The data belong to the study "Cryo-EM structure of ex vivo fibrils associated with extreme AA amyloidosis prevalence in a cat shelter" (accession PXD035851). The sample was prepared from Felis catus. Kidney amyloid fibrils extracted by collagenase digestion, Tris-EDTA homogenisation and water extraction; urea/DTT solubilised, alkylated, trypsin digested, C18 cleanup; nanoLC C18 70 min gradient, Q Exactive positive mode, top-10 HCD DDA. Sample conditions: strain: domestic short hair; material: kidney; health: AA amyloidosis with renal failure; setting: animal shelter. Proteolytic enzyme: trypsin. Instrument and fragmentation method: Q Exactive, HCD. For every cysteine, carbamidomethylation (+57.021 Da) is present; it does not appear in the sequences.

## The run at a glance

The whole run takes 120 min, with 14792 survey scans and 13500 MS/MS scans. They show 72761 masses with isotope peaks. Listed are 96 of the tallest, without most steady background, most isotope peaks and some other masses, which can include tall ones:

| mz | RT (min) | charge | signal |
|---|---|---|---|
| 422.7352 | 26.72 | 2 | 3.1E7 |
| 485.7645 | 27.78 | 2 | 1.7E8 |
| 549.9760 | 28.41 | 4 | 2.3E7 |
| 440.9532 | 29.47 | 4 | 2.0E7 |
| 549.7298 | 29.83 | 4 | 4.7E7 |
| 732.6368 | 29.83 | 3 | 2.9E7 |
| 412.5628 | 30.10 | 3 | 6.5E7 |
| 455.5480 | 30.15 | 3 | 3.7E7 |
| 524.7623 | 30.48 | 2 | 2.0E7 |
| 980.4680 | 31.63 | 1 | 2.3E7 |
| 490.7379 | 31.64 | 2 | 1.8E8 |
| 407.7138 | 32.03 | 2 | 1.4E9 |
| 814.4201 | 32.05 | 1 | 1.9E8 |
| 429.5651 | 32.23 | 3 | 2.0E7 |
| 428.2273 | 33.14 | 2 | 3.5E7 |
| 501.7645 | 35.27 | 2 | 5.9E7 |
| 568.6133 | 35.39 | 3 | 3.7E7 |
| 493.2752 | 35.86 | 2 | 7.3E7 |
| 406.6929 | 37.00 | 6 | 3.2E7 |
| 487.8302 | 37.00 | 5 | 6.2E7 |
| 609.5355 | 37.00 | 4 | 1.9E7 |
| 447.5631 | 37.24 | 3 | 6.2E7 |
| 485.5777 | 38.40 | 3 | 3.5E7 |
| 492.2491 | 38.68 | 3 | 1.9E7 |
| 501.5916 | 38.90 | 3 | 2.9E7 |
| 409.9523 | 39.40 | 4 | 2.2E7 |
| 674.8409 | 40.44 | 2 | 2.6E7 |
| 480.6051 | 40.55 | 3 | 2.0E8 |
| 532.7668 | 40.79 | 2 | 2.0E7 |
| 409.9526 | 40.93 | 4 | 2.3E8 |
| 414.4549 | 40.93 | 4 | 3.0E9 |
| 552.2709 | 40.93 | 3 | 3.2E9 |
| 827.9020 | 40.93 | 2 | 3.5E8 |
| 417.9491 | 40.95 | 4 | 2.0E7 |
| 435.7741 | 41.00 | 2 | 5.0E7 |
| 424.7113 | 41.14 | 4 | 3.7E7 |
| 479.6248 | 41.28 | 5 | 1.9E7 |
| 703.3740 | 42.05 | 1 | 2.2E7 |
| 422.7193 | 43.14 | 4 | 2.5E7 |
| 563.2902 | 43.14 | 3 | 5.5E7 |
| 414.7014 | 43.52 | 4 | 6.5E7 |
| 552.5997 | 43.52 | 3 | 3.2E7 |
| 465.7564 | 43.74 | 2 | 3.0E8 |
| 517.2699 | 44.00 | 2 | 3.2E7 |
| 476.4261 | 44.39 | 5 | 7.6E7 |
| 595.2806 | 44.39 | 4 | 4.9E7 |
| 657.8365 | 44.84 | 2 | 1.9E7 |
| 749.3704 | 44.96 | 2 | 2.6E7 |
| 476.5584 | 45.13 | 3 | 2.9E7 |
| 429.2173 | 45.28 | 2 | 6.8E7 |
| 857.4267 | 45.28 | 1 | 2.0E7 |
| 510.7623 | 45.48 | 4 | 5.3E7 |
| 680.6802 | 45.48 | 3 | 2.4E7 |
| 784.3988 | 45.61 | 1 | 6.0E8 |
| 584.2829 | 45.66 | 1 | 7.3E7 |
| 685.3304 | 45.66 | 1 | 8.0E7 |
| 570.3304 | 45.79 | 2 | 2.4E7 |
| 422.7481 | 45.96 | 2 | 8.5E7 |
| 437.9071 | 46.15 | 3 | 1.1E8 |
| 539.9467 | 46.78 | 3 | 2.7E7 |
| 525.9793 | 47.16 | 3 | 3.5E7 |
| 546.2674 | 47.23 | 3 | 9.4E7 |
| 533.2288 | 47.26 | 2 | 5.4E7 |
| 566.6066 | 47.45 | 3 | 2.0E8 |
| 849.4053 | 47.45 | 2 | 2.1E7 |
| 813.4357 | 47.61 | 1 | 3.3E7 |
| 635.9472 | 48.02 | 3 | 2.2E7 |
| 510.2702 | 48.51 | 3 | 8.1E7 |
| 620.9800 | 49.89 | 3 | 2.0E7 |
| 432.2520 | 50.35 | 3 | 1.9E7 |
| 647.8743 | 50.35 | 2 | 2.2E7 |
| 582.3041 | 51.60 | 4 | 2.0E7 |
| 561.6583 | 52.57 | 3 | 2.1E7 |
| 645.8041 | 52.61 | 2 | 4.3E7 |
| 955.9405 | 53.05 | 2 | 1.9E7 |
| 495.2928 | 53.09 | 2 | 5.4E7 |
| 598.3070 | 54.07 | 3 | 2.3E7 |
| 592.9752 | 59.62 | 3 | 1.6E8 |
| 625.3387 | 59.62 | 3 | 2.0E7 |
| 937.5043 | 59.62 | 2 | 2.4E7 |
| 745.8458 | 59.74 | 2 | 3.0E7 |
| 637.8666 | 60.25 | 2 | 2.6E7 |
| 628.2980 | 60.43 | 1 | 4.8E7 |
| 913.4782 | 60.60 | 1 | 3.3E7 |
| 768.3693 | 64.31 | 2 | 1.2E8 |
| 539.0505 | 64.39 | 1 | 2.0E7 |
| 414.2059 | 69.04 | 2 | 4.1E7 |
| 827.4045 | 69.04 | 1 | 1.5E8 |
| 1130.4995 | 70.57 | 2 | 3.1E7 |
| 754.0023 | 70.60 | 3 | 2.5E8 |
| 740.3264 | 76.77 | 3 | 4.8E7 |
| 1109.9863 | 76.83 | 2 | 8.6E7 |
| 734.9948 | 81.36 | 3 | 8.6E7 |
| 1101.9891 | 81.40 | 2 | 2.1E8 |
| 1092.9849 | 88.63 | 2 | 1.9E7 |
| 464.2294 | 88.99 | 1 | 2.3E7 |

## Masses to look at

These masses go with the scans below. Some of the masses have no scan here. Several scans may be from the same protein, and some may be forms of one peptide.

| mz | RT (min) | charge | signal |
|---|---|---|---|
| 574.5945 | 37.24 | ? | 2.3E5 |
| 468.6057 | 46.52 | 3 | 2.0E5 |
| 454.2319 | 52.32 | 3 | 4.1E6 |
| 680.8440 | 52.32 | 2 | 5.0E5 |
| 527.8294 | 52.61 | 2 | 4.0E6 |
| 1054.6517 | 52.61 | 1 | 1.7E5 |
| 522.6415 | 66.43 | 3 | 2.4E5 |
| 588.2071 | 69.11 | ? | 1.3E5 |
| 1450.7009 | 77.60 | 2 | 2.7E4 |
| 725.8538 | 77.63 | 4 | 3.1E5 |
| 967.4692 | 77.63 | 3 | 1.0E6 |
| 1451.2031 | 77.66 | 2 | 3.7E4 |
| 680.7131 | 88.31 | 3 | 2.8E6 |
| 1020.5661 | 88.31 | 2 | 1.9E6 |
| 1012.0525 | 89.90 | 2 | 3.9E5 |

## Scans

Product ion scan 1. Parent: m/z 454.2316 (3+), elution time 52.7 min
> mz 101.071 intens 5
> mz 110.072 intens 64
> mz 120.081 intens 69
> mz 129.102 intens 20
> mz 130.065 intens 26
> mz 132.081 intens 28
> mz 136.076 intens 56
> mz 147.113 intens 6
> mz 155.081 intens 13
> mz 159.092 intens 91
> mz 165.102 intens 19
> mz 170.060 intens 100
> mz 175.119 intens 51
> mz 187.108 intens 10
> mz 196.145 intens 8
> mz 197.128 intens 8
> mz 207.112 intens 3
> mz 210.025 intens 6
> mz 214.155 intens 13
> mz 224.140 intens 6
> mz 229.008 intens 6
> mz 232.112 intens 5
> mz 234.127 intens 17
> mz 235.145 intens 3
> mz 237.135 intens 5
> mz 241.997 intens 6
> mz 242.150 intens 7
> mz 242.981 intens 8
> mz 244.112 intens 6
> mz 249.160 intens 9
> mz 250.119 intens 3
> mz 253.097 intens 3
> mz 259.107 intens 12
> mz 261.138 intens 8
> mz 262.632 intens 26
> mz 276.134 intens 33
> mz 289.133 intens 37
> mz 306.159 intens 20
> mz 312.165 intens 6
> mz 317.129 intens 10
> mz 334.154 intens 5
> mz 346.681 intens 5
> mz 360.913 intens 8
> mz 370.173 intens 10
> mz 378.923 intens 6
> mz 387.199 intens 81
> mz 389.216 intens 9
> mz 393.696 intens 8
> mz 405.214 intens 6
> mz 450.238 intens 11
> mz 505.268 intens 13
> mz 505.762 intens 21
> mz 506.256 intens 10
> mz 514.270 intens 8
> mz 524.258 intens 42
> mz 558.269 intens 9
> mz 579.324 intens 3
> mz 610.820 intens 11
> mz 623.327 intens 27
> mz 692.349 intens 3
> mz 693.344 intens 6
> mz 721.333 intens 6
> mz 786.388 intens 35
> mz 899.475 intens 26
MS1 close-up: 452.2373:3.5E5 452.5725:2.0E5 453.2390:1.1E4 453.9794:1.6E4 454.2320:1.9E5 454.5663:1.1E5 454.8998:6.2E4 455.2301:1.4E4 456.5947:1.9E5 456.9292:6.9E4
Top hit: WFQLYVHPDR (0.99)
Fragment annotation: 101.071 is imm(Q), 110.072 is imm(H), 120.081 is imm(F), 136.076 is imm(Y), 159.092 is imm(W), 175.119 is y1, 214.155 is int QL-CO, 237.135 is int VH, 242.150 is int QL, 262.632 is y4++, 276.134 is int FQ, 306.159 is a2, 312.165 is y5++, 334.154 is b2, 370.173 is y3-NH3, 387.199 is y3, 389.216 is int FQL, 393.696 is y6++, 405.214 is int QLY, 450.238 is y7++, 505.268 is y8-H2O++, 514.270 is y8++, 524.258 is y4, 558.269 is b4-NH3, 623.327 is y5, 721.333 is b5-NH3, 786.388 is y6, 899.475 is y7

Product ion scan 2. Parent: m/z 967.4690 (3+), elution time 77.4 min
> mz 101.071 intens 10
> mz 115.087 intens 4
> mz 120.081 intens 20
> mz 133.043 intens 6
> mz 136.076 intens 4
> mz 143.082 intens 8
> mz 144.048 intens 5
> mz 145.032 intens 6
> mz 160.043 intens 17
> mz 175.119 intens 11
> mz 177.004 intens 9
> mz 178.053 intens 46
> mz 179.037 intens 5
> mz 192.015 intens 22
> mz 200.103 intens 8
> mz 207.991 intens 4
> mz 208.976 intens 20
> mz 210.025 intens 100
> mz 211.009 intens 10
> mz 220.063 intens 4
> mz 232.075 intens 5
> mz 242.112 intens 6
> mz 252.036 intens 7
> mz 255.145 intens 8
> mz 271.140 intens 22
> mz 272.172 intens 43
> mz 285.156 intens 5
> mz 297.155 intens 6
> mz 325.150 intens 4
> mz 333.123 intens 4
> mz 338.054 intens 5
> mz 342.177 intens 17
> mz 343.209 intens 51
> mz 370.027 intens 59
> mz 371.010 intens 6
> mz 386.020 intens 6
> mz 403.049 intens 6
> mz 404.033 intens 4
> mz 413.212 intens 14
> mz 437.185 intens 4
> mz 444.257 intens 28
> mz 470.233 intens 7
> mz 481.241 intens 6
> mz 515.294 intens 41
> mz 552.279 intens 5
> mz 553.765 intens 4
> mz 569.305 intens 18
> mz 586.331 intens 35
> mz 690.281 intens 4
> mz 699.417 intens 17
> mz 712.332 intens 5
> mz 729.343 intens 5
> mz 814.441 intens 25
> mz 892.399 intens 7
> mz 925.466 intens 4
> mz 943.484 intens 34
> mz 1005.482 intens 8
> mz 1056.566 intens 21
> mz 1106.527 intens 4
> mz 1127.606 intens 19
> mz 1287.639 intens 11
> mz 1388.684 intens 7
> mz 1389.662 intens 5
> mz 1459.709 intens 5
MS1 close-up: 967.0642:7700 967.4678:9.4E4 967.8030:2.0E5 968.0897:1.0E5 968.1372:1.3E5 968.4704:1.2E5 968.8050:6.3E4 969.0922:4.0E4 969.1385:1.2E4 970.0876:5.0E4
Top hit: AAQAAGVCYITSTFATCALEDIAATAPR (0.99)
Fragment annotation: 101.071 is imm(Q), 115.087 is a2, 120.081 is imm(F), 133.043 is imm(C(cam)), 136.076 is imm(Y), 143.082 is b2, 175.119 is y1, 200.103 is int AQ, 232.075 is int CA, 255.145 is y2-NH3, 271.140 is b3, 272.172 is y2, 285.156 is y6-NH3++, 325.150 is b4-NH3, 333.123 is int ATC, 342.177 is b4, 343.209 is y3, 413.212 is b5, 437.185 is int CYI, 444.257 is y4, 470.233 is b6, 515.294 is y5, 552.279 is b7-NH3, 569.305 is b7, 586.331 is y6, 699.417 is y7, 814.441 is y8, 892.399 is b9, 925.466 is y9-H2O, 943.484 is y9, 1005.482 is b10, 1056.566 is y10, 1106.527 is b11, 1127.606 is y11, 1287.639 is y12, 1388.684 is y13, 1459.709 is y14

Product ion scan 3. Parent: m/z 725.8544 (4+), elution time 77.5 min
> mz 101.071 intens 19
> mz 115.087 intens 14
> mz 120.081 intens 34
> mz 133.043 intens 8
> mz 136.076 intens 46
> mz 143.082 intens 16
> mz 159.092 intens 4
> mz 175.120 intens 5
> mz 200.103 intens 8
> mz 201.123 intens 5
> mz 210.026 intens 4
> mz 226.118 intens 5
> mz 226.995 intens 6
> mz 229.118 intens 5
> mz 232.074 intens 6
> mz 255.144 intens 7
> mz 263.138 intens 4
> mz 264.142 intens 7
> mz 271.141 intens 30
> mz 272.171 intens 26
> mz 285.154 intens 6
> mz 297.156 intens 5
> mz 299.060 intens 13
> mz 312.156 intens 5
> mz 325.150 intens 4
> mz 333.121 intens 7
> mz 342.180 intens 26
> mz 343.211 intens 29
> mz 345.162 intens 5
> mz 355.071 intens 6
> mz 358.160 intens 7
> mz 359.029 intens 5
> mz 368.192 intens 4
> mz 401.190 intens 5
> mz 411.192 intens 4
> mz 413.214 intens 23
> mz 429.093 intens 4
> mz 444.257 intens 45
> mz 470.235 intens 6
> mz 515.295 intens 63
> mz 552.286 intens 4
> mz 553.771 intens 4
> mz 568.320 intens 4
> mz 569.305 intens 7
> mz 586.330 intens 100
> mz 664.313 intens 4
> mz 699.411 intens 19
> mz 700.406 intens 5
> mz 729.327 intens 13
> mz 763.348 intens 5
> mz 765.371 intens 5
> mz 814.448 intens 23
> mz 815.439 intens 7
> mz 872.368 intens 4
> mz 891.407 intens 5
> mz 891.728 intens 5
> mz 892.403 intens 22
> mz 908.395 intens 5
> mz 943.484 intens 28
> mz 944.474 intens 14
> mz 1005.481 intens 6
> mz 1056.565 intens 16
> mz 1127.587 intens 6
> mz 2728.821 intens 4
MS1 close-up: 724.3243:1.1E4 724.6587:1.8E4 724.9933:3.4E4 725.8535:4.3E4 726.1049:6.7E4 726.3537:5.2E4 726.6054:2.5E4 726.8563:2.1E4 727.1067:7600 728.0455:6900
Same neutral mass as scan 2, in a different charge state and at about the same time. Shared peaks include that scan's y4, y5, y6, y7, y8, y9, y10 and y11.
Top hit: AAQAAGVCYITSTFATCALEDIAATAPR (0.99)
Fragment annotation: 101.071 is imm(Q), 115.087 is a2, 120.081 is imm(F), 133.043 is imm(C(cam)), 136.076 is imm(Y), 143.082 is b2, 175.120 is y1, 200.103 is int AQ, 201.123 is int DI-CO, 229.118 is int DI, 232.074 is int CA, 255.144 is y2-NH3, 271.141 is b3, 272.171 is y2, 285.154 is y6-NH3++, 325.150 is b4-NH3, 333.121 is int ATC, 342.180 is b4, 343.211 is y3, 358.160 is int LED, 413.214 is b5, 444.257 is y4, 470.235 is b6, 515.295 is y5, 552.286 is b7-NH3, 568.320 is y6-H2O, 569.305 is b7, 586.330 is y6, 699.411 is y7, 729.327 is b8, 814.448 is y8, 892.403 is b9, 943.484 is y9, 1005.481 is b10, 1056.565 is y10, 1127.587 is y11

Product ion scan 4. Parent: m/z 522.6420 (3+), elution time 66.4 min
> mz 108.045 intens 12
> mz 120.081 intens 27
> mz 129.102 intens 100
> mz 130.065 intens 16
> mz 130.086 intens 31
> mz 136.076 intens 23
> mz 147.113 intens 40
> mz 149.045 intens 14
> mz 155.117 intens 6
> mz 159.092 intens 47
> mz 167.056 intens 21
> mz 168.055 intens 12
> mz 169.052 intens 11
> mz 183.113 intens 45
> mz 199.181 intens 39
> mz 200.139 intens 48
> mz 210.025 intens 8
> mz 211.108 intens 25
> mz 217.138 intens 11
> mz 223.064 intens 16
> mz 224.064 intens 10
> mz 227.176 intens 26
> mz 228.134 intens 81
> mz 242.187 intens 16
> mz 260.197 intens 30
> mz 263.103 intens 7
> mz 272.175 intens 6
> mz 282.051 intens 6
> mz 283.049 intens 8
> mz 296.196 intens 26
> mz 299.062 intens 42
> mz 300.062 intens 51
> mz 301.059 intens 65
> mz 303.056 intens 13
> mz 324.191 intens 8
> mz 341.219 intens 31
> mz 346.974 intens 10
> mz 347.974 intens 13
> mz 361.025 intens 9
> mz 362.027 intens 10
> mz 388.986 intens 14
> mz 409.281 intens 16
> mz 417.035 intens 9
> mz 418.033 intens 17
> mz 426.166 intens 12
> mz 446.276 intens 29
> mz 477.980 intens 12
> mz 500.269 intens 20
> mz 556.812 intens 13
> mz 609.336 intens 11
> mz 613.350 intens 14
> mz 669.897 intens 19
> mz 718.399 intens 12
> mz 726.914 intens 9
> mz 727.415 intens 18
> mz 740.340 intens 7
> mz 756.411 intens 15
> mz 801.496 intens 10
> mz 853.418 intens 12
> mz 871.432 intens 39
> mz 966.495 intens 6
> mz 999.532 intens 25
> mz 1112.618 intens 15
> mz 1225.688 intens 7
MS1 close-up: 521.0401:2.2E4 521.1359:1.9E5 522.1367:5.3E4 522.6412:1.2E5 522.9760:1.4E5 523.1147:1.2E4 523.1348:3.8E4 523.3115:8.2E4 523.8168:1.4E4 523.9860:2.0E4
Top hit: LNLLLKDFYWLK (0.99)
Fragment annotation: 120.081 is imm(F), 129.102 is y1-H2O, 130.086 is y1-NH3, 136.076 is imm(Y), 147.113 is y1, 159.092 is imm(W), 199.181 is int LL-CO, 200.139 is a2, 211.108 is b2-NH3, 227.176 is int LL, 228.134 is b2, 242.187 is y2-H2O, 260.197 is y2, 263.103 is int DF, 324.191 is b3-NH3, 341.219 is b3, 426.166 is int DFY, 446.276 is y3, 500.269 is y7++, 556.812 is y8++, 609.336 is y4, 613.350 is y9++, 669.897 is y10++, 718.399 is y11-NH3++, 726.914 is y11++, 756.411 is y5, 853.418 is y6-H2O, 871.432 is y6, 999.532 is y7, 1112.618 is y8, 1225.688 is y9

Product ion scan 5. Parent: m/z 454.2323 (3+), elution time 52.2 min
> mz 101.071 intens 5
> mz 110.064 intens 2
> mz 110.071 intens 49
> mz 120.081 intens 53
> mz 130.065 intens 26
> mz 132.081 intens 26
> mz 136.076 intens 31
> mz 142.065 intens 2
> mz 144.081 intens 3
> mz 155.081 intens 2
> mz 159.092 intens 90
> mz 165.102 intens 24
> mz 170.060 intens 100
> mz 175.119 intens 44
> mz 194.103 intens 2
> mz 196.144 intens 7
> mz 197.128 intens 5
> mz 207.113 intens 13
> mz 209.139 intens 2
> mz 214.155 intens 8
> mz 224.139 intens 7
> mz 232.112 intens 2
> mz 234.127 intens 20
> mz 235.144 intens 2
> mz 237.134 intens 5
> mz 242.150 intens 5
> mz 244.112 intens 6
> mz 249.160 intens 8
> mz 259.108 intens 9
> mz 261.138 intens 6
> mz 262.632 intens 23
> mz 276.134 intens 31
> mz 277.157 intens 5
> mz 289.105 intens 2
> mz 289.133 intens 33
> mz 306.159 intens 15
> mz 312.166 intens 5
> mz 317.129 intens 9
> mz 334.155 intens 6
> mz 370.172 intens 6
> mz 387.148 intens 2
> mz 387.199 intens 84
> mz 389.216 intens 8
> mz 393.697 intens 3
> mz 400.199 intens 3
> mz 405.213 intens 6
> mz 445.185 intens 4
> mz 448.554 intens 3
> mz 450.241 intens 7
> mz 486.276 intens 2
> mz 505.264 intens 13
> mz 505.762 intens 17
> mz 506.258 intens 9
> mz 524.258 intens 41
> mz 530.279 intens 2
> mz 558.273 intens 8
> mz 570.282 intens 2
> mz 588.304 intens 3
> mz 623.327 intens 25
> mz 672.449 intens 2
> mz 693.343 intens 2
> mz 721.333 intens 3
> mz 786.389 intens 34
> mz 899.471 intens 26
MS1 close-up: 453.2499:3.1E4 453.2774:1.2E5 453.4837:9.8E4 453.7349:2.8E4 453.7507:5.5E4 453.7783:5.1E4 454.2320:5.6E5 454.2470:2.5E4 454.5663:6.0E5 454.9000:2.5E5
The same precursor as scan 1. Shared peaks include scan 1's y4, y4++, y5, y5++, y6, y6++, y7 and y7++.
Top hit: WFQLYVHPDR (0.99)
Fragment annotation: 101.071 is imm(Q), 110.071 is imm(H), 120.081 is imm(F), 136.076 is imm(Y), 159.092 is imm(W), 175.119 is y1, 194.103 is y3++, 209.139 is int VH-CO, 214.155 is int QL-CO, 237.134 is int VH, 242.150 is int QL, 249.160 is int LY-CO, 262.632 is y4++, 276.134 is int FQ, 277.157 is int LY, 306.159 is a2, 312.166 is y5++, 334.155 is b2, 370.172 is y3-NH3, 387.199 is y3, 389.216 is int FQL, 393.697 is y6++, 400.199 is int YVH, 405.213 is int QLY, 445.185 is b3-NH3, 448.554 is parent-NH3+++, 450.241 is y7++, 505.264 is y8-H2O++, 524.258 is y4, 558.273 is b4-NH3, 623.327 is y5, 721.333 is b5-NH3, 786.389 is y6, 899.471 is y7

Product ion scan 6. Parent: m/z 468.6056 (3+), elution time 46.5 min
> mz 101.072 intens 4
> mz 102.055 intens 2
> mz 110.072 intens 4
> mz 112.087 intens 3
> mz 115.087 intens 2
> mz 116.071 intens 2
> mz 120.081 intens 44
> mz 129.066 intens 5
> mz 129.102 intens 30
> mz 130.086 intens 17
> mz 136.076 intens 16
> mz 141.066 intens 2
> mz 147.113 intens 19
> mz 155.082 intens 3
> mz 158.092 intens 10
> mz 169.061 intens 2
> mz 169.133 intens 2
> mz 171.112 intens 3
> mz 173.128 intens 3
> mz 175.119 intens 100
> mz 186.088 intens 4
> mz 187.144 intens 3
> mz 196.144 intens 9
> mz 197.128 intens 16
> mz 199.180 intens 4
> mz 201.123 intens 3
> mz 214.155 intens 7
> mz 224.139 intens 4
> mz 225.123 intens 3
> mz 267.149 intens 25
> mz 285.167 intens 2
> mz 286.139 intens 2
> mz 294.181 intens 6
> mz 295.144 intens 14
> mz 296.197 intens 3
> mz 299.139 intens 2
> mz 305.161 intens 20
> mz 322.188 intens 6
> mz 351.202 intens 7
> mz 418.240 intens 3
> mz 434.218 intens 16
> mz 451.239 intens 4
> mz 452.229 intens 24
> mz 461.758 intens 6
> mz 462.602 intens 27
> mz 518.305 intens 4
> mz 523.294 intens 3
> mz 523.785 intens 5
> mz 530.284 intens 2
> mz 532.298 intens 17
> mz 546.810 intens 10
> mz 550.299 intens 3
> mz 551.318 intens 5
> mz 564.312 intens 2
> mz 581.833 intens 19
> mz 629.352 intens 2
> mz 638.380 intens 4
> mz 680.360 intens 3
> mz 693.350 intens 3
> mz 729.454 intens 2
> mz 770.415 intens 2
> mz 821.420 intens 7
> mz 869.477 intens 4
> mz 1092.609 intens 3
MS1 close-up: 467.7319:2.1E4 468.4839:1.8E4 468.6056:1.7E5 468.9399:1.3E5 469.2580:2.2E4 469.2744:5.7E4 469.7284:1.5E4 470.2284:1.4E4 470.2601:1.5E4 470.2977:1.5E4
Top hit: QLVQRVESLGFK (0.99)
Fragment annotation: 101.072 is a1, 102.055 is imm(E), 112.087 is imm(R-NH3), 120.081 is imm(F), 129.102 is y1-H2O, 130.086 is y1-NH3, 147.113 is y1, 214.155 is a2, 224.139 is b2-H2O, 225.123 is b2-NH3, 294.181 is y2, 351.202 is y3, 418.240 is b7-H2O++, 461.758 is b8-H2O++, 462.602 is parent-H2O+++, 518.305 is b9-H2O++, 523.294 is y9-H2O++, 523.785 is y9-NH3++, 532.298 is y9++, 546.810 is b10-H2O++, 551.318 is y5, 581.833 is y10++, 629.352 is b11++, 638.380 is y11++, 680.360 is y6, 1092.609 is b10-H2O

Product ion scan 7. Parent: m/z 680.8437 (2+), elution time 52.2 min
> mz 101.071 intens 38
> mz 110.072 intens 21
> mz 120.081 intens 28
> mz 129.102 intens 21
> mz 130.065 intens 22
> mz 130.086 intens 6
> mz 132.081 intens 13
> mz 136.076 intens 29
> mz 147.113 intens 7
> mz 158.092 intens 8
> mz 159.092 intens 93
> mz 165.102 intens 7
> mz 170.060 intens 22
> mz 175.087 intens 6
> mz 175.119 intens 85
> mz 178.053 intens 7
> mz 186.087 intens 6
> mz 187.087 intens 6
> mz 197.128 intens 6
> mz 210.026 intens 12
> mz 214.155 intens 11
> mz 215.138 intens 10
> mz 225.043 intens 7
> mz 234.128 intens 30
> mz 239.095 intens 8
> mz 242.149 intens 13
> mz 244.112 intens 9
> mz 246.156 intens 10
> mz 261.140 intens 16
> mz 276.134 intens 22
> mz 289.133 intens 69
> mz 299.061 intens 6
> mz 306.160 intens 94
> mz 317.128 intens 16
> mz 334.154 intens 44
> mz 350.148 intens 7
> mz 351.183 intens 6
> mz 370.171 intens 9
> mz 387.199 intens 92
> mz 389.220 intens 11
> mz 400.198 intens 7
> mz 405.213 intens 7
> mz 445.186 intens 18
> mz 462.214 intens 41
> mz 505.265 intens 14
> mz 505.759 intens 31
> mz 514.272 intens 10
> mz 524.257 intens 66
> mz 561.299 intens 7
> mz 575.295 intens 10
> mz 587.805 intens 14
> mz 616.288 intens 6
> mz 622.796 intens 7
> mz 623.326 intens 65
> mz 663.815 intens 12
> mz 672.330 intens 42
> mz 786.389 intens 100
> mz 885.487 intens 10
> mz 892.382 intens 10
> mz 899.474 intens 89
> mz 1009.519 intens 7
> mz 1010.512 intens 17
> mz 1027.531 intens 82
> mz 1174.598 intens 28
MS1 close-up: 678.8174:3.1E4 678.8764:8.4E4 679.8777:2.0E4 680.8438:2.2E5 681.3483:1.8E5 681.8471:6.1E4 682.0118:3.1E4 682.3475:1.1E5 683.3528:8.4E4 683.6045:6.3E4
Same neutral mass as scan 1, in a different charge state. Recurring here: that scan's b2, y1, y3, y4, y5, y6, y7 and y8++.
Top hit: WFQLYVHPDR (0.99)
Fragment annotation: 101.071 is imm(Q), 110.072 is imm(H), 120.081 is imm(F), 136.076 is imm(Y), 158.092 is y1-NH3, 159.092 is imm(W), 175.119 is y1, 214.155 is int QL-CO, 242.149 is int QL, 276.134 is int FQ, 306.160 is a2, 334.154 is b2, 350.148 is int HPD, 370.171 is y3-NH3, 387.199 is y3, 389.220 is int FQL, 400.198 is int YVH, 405.213 is int QLY, 445.186 is b3-NH3, 462.214 is b3, 505.265 is y8-H2O++, 505.759 is y8-NH3++, 514.272 is y8++, 524.257 is y4, 575.295 is b4, 587.805 is y9++, 623.326 is y5, 672.330 is parent-NH3++, 786.389 is y6, 899.474 is y7, 1009.519 is y8-H2O, 1010.512 is y8-NH3, 1027.531 is y8, 1174.598 is y9

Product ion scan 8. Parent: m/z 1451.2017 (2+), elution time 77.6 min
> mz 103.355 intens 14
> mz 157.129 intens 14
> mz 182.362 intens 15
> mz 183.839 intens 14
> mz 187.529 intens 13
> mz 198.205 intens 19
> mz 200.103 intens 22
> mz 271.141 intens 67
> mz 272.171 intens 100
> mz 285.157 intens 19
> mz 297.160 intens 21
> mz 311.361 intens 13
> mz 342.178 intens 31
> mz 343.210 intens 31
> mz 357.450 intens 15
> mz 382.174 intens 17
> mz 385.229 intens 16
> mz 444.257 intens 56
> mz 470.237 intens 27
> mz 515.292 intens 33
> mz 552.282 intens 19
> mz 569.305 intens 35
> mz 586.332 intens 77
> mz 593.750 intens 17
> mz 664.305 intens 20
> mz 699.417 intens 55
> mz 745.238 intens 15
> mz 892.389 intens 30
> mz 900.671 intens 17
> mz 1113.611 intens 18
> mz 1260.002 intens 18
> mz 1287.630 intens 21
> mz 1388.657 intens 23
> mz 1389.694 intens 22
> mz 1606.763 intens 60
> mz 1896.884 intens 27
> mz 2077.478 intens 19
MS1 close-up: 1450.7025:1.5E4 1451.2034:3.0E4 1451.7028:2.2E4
Top hit: AAQAAGVCYITSTFATCALEDIAATAPR isolated at M+1 (0.99)
Fragment annotation: 200.103 is int AQ, 271.141 is b3, 272.171 is y2, 342.178 is b4, 343.210 is y3, 444.257 is y4, 470.237 is b6, 515.292 is y5, 552.282 is b7-NH3, 569.305 is b7, 586.332 is y6, 699.417 is y7, 892.389 is b9, 1287.630 is y12

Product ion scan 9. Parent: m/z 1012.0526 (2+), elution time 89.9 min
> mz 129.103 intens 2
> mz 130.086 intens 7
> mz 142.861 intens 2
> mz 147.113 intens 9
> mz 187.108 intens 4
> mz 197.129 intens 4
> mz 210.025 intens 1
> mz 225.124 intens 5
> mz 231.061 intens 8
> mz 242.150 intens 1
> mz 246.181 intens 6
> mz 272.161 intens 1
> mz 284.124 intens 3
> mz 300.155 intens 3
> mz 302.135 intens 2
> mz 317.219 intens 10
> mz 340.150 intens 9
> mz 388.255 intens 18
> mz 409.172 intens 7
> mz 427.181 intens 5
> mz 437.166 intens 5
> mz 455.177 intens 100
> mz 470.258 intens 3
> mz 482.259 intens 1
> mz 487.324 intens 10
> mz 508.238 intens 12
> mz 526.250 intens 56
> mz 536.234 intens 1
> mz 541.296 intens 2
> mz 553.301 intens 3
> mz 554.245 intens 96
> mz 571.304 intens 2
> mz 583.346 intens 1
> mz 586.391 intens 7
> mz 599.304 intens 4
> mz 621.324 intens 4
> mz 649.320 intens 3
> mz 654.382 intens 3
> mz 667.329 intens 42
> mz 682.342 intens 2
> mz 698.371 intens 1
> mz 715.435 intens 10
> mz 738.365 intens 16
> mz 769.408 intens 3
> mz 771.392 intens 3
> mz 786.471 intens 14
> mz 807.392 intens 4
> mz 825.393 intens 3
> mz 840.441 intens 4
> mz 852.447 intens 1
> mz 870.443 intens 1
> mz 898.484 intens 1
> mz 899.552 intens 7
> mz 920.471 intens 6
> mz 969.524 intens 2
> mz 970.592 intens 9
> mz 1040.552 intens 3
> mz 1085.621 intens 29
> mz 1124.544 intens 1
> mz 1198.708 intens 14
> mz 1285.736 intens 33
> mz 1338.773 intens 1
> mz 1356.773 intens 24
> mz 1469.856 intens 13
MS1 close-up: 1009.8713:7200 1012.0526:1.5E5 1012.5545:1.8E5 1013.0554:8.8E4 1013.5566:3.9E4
Top hit: [Gln->pyro-Glu]-QLDDVLASIDALAEVVAAVK (0.99)
Fragment annotation: 129.103 is y1-H2O, 130.086 is y1-NH3, 147.113 is y1, 197.129 is a2, 225.124 is b2, 231.061 is int DD, 242.150 is int VAA, 246.181 is y2, 272.161 is int LAS, 300.155 is int IDA, 317.219 is y3, 340.150 is b3, 388.255 is y4, 427.181 is a4, 437.166 is b4-H2O, 455.177 is b4, 487.324 is y5, 526.250 is a5, 536.234 is b5-H2O, 554.245 is b5, 586.391 is y6, 649.320 is b6-H2O, 667.329 is b6, 715.435 is y7, 738.365 is b7, 786.471 is y8, 807.392 is b8-H2O, 825.393 is b8, 899.552 is y9, 920.471 is b9-H2O, 970.592 is y10, 1085.621 is y11, 1124.544 is b11, 1198.708 is y12, 1285.736 is y13, 1338.773 is y14-H2O, 1356.773 is y14, 1469.856 is y15

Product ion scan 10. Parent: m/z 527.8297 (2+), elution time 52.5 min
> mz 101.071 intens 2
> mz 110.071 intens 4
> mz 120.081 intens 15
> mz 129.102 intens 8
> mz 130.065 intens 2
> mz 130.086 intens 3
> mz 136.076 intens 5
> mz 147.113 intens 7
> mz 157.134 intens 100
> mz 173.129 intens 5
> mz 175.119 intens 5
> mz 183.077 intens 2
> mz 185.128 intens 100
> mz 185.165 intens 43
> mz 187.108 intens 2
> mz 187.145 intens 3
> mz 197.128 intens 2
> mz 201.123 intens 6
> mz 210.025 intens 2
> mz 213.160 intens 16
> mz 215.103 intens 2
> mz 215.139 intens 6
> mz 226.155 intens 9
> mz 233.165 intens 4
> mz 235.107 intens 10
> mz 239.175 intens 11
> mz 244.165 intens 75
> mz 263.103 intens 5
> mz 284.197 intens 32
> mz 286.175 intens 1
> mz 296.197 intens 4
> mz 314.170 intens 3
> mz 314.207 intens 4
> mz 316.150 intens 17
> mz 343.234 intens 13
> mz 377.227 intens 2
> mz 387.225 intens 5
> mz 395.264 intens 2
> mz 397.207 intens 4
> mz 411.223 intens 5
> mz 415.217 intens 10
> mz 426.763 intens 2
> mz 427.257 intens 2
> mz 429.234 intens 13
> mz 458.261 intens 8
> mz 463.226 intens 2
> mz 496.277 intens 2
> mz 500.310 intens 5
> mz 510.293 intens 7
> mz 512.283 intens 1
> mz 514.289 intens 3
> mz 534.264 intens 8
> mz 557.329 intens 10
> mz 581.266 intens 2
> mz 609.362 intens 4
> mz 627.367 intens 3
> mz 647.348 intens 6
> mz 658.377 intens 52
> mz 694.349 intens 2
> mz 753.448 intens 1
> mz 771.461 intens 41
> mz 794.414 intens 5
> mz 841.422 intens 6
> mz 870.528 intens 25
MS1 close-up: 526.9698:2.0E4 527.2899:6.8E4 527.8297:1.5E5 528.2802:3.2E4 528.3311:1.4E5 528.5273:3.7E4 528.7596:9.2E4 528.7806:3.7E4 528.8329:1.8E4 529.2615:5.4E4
Top hit: ALVITVDVPK (0.99)
Fragment annotation: 129.102 is y1-H2O, 130.086 is y1-NH3, 147.113 is y1, 157.134 is a2, 173.129 is int TV-CO, 185.128 is b2, 185.165 is int LV-CO, 187.108 is int VD-CO, 187.145 is int IT-CO, 197.128 is int VP, 201.123 is int TV, 213.160 is int LV, 215.103 is int VD, 215.139 is int IT, 226.155 is y2-H2O, 244.165 is y2, 284.197 is b3, 296.197 is int VIT-H2O, 314.170 is int VDV, 314.207 is int VIT, 316.150 is int TVD, 343.234 is y3, 377.227 is y7-H2O++, 411.223 is int VDVP, 415.217 is int TVDV, 426.763 is y8-H2O++, 427.257 is y8-NH3++, 429.234 is int ITVD, 458.261 is y4, 557.329 is y5, 658.377 is y6, 753.448 is y7-H2O, 771.461 is y7, 870.528 is y8

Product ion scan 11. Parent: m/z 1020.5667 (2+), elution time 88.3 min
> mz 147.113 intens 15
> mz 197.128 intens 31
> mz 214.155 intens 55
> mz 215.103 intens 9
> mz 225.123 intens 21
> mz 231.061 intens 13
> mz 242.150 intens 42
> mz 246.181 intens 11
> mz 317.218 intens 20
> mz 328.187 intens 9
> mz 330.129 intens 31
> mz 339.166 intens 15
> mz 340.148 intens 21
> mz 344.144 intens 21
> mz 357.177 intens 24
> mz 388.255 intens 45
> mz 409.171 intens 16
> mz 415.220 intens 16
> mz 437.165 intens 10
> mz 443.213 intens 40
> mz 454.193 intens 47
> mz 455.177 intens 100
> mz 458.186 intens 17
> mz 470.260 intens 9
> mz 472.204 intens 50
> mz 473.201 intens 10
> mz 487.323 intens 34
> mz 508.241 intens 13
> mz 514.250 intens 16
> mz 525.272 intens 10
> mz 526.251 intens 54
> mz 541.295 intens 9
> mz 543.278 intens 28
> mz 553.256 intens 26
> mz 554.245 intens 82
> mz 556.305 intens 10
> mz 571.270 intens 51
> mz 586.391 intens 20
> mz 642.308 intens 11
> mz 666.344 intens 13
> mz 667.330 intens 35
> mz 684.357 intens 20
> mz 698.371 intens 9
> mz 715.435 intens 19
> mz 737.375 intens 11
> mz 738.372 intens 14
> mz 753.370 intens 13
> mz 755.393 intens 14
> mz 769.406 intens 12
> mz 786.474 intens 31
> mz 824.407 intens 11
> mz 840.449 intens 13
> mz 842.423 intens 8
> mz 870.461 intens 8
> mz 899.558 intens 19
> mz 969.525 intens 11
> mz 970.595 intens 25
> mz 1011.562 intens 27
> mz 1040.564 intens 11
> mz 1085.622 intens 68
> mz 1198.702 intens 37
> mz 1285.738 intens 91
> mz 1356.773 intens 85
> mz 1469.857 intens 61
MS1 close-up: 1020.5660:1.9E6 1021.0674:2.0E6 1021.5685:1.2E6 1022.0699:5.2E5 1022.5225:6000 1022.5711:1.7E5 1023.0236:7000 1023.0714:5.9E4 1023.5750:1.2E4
Compared with scan 9, the neutral mass is about 17.03 Da heavier. Shared peaks include that scan's y8, y9, y10, y11, y12, y13, y14 and y15. Shifted by that mass: scan 9's b2 to 242.150, b3 to 357.177, b4 to 472.204, b5 to 571.270, b6 to 684.357.
Top hit: QLDDVLASIDALAEVVAAVK (0.99)
Fragment annotation: 147.113 is y1, 214.155 is a2, 215.103 is int DV, 225.123 is b2-NH3, 231.061 is int DD, 242.150 is b2, 246.181 is y2, 317.218 is y3, 328.187 is int DVL, 330.129 is int DDV, 339.166 is b3-H2O, 340.148 is b3-NH3, 344.144 is int LDD, 357.177 is b3, 388.255 is y4, 443.213 is int LDDV, 454.193 is b4-H2O, 455.177 is b4-NH3, 472.204 is b4, 487.323 is y5, 543.278 is a5, 553.256 is b5-H2O, 554.245 is b5-NH3, 571.270 is b5, 586.391 is y6, 666.344 is b6-H2O, 667.330 is b6-NH3, 684.357 is b6, 715.435 is y7, 738.372 is b7-NH3, 755.393 is b7, 786.474 is y8, 824.407 is b8-H2O, 842.423 is b8, 899.558 is y9, 970.595 is y10, 1011.562 is parent-H2O++, 1085.622 is y11, 1198.702 is y12, 1285.738 is y13, 1356.773 is y14, 1469.857 is y15

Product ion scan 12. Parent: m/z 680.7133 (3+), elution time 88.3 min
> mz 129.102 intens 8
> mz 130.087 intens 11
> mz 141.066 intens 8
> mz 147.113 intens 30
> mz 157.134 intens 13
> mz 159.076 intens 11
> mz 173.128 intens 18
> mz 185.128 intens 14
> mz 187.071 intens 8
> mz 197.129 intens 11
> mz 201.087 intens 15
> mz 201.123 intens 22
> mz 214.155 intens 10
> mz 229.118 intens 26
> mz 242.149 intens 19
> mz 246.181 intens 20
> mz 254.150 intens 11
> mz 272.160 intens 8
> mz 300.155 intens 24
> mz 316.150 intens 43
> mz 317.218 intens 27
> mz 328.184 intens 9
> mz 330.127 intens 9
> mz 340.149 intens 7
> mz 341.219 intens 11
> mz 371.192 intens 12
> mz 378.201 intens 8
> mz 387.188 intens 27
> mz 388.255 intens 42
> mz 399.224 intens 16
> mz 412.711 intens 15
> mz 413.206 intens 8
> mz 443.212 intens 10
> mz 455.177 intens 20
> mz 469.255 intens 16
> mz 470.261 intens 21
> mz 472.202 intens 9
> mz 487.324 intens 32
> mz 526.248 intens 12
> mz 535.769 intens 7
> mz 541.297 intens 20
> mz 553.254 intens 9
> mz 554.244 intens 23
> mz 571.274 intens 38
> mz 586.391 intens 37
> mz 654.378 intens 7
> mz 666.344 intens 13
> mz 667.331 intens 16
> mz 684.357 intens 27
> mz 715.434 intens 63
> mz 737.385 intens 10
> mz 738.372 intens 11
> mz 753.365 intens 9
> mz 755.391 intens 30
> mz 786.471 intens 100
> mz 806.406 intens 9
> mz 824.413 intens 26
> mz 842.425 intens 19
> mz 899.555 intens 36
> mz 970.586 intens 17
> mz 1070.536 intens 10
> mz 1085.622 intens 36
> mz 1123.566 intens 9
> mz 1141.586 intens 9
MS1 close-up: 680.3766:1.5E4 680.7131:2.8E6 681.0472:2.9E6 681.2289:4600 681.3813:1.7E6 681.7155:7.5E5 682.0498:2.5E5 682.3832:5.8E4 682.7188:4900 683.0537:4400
Same neutral mass as scan 11, at another charge and at about the same time. Recurring here: scan 11's y4, y5, y6, y7, y8, y9, y10 and y11.
Top hit: QLDDVLASIDALAEVVAAVK (0.99)
Fragment annotation: 129.102 is y1-H2O, 130.087 is y1-NH3, 141.066 is int AS-H2O, 147.113 is y1, 157.134 is int LA-CO, 159.076 is int AS, 173.128 is int SI-CO, 185.128 is int LA, 187.071 is int DA, 201.087 is int AE, 201.123 is int SI, 214.155 is a2, 229.118 is int LD, 242.149 is b2, 246.181 is y2, 254.150 is int LAS-H2O, 272.160 is int LAS, 300.155 is int IDA, 316.150 is int SID, 317.218 is y3, 328.184 is int DVL, 330.127 is int DDV, 340.149 is b3-NH3, 341.219 is int VVAA, 371.192 is int DALA, 387.188 is int ASID, 388.255 is y4, 399.224 is int DVLA, 443.212 is int LDDV, 455.177 is b4-NH3, 472.202 is b4, 487.324 is y5, 554.244 is b5-NH3, 571.274 is b5, 586.391 is y6, 666.344 is b6-H2O, 667.331 is b6-NH3, 684.357 is b6, 715.434 is y7, 737.385 is b7-H2O, 738.372 is b7-NH3, 755.391 is b7, 786.471 is y8, 824.413 is b8-H2O, 842.425 is b8, 899.555 is y9, 970.586 is y10, 1070.536 is b10, 1085.622 is y11, 1123.566 is b11-H2O

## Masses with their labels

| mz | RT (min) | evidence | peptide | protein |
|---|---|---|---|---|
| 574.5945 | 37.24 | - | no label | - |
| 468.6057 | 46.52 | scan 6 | QLVQRVESLGFK | HAO2 |
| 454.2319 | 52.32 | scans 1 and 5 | WFQLYVHPDR | HAO2 |
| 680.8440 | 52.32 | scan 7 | WFQLYVHPDR | HAO2 |
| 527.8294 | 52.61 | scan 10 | ALVITVDVPK | HAO2 |
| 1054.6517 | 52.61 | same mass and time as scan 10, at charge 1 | ALVITVDVPK | HAO2 |
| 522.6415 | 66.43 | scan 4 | LNLLLKDFYWLK | HAO2 |
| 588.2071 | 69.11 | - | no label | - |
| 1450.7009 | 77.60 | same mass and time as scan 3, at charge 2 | AAQAAGVCYITSTFATCALEDIAATAPR | HAO2 |
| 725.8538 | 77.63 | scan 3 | AAQAAGVCYITSTFATCALEDIAATAPR | HAO2 |
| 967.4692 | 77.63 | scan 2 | AAQAAGVCYITSTFATCALEDIAATAPR | HAO2 |
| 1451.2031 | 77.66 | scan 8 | AAQAAGVCYITSTFATCALEDIAATAPR isolated at M+1 | HAO2 |
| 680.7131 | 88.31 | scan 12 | QLDDVLASIDALAEVVAAVK | HAO2 |
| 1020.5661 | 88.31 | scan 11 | QLDDVLASIDALAEVVAAVK | HAO2 |
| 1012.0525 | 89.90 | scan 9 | [Gln->pyro-Glu]-QLDDVLASIDALAEVVAAVK | HAO2 |

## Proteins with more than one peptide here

- Scans 1, 2, 3, 4, 5, 6, 7, 8, 9, 10, 11 and 12: 6 peptides of FMN hydroxy acid dehydrogenase domain-containing protein (HAO2, A0ABI8A0C7). These scans cover residues 118-145, 149-158, 163-184, 200-211 and 275-294 of its 376 residues.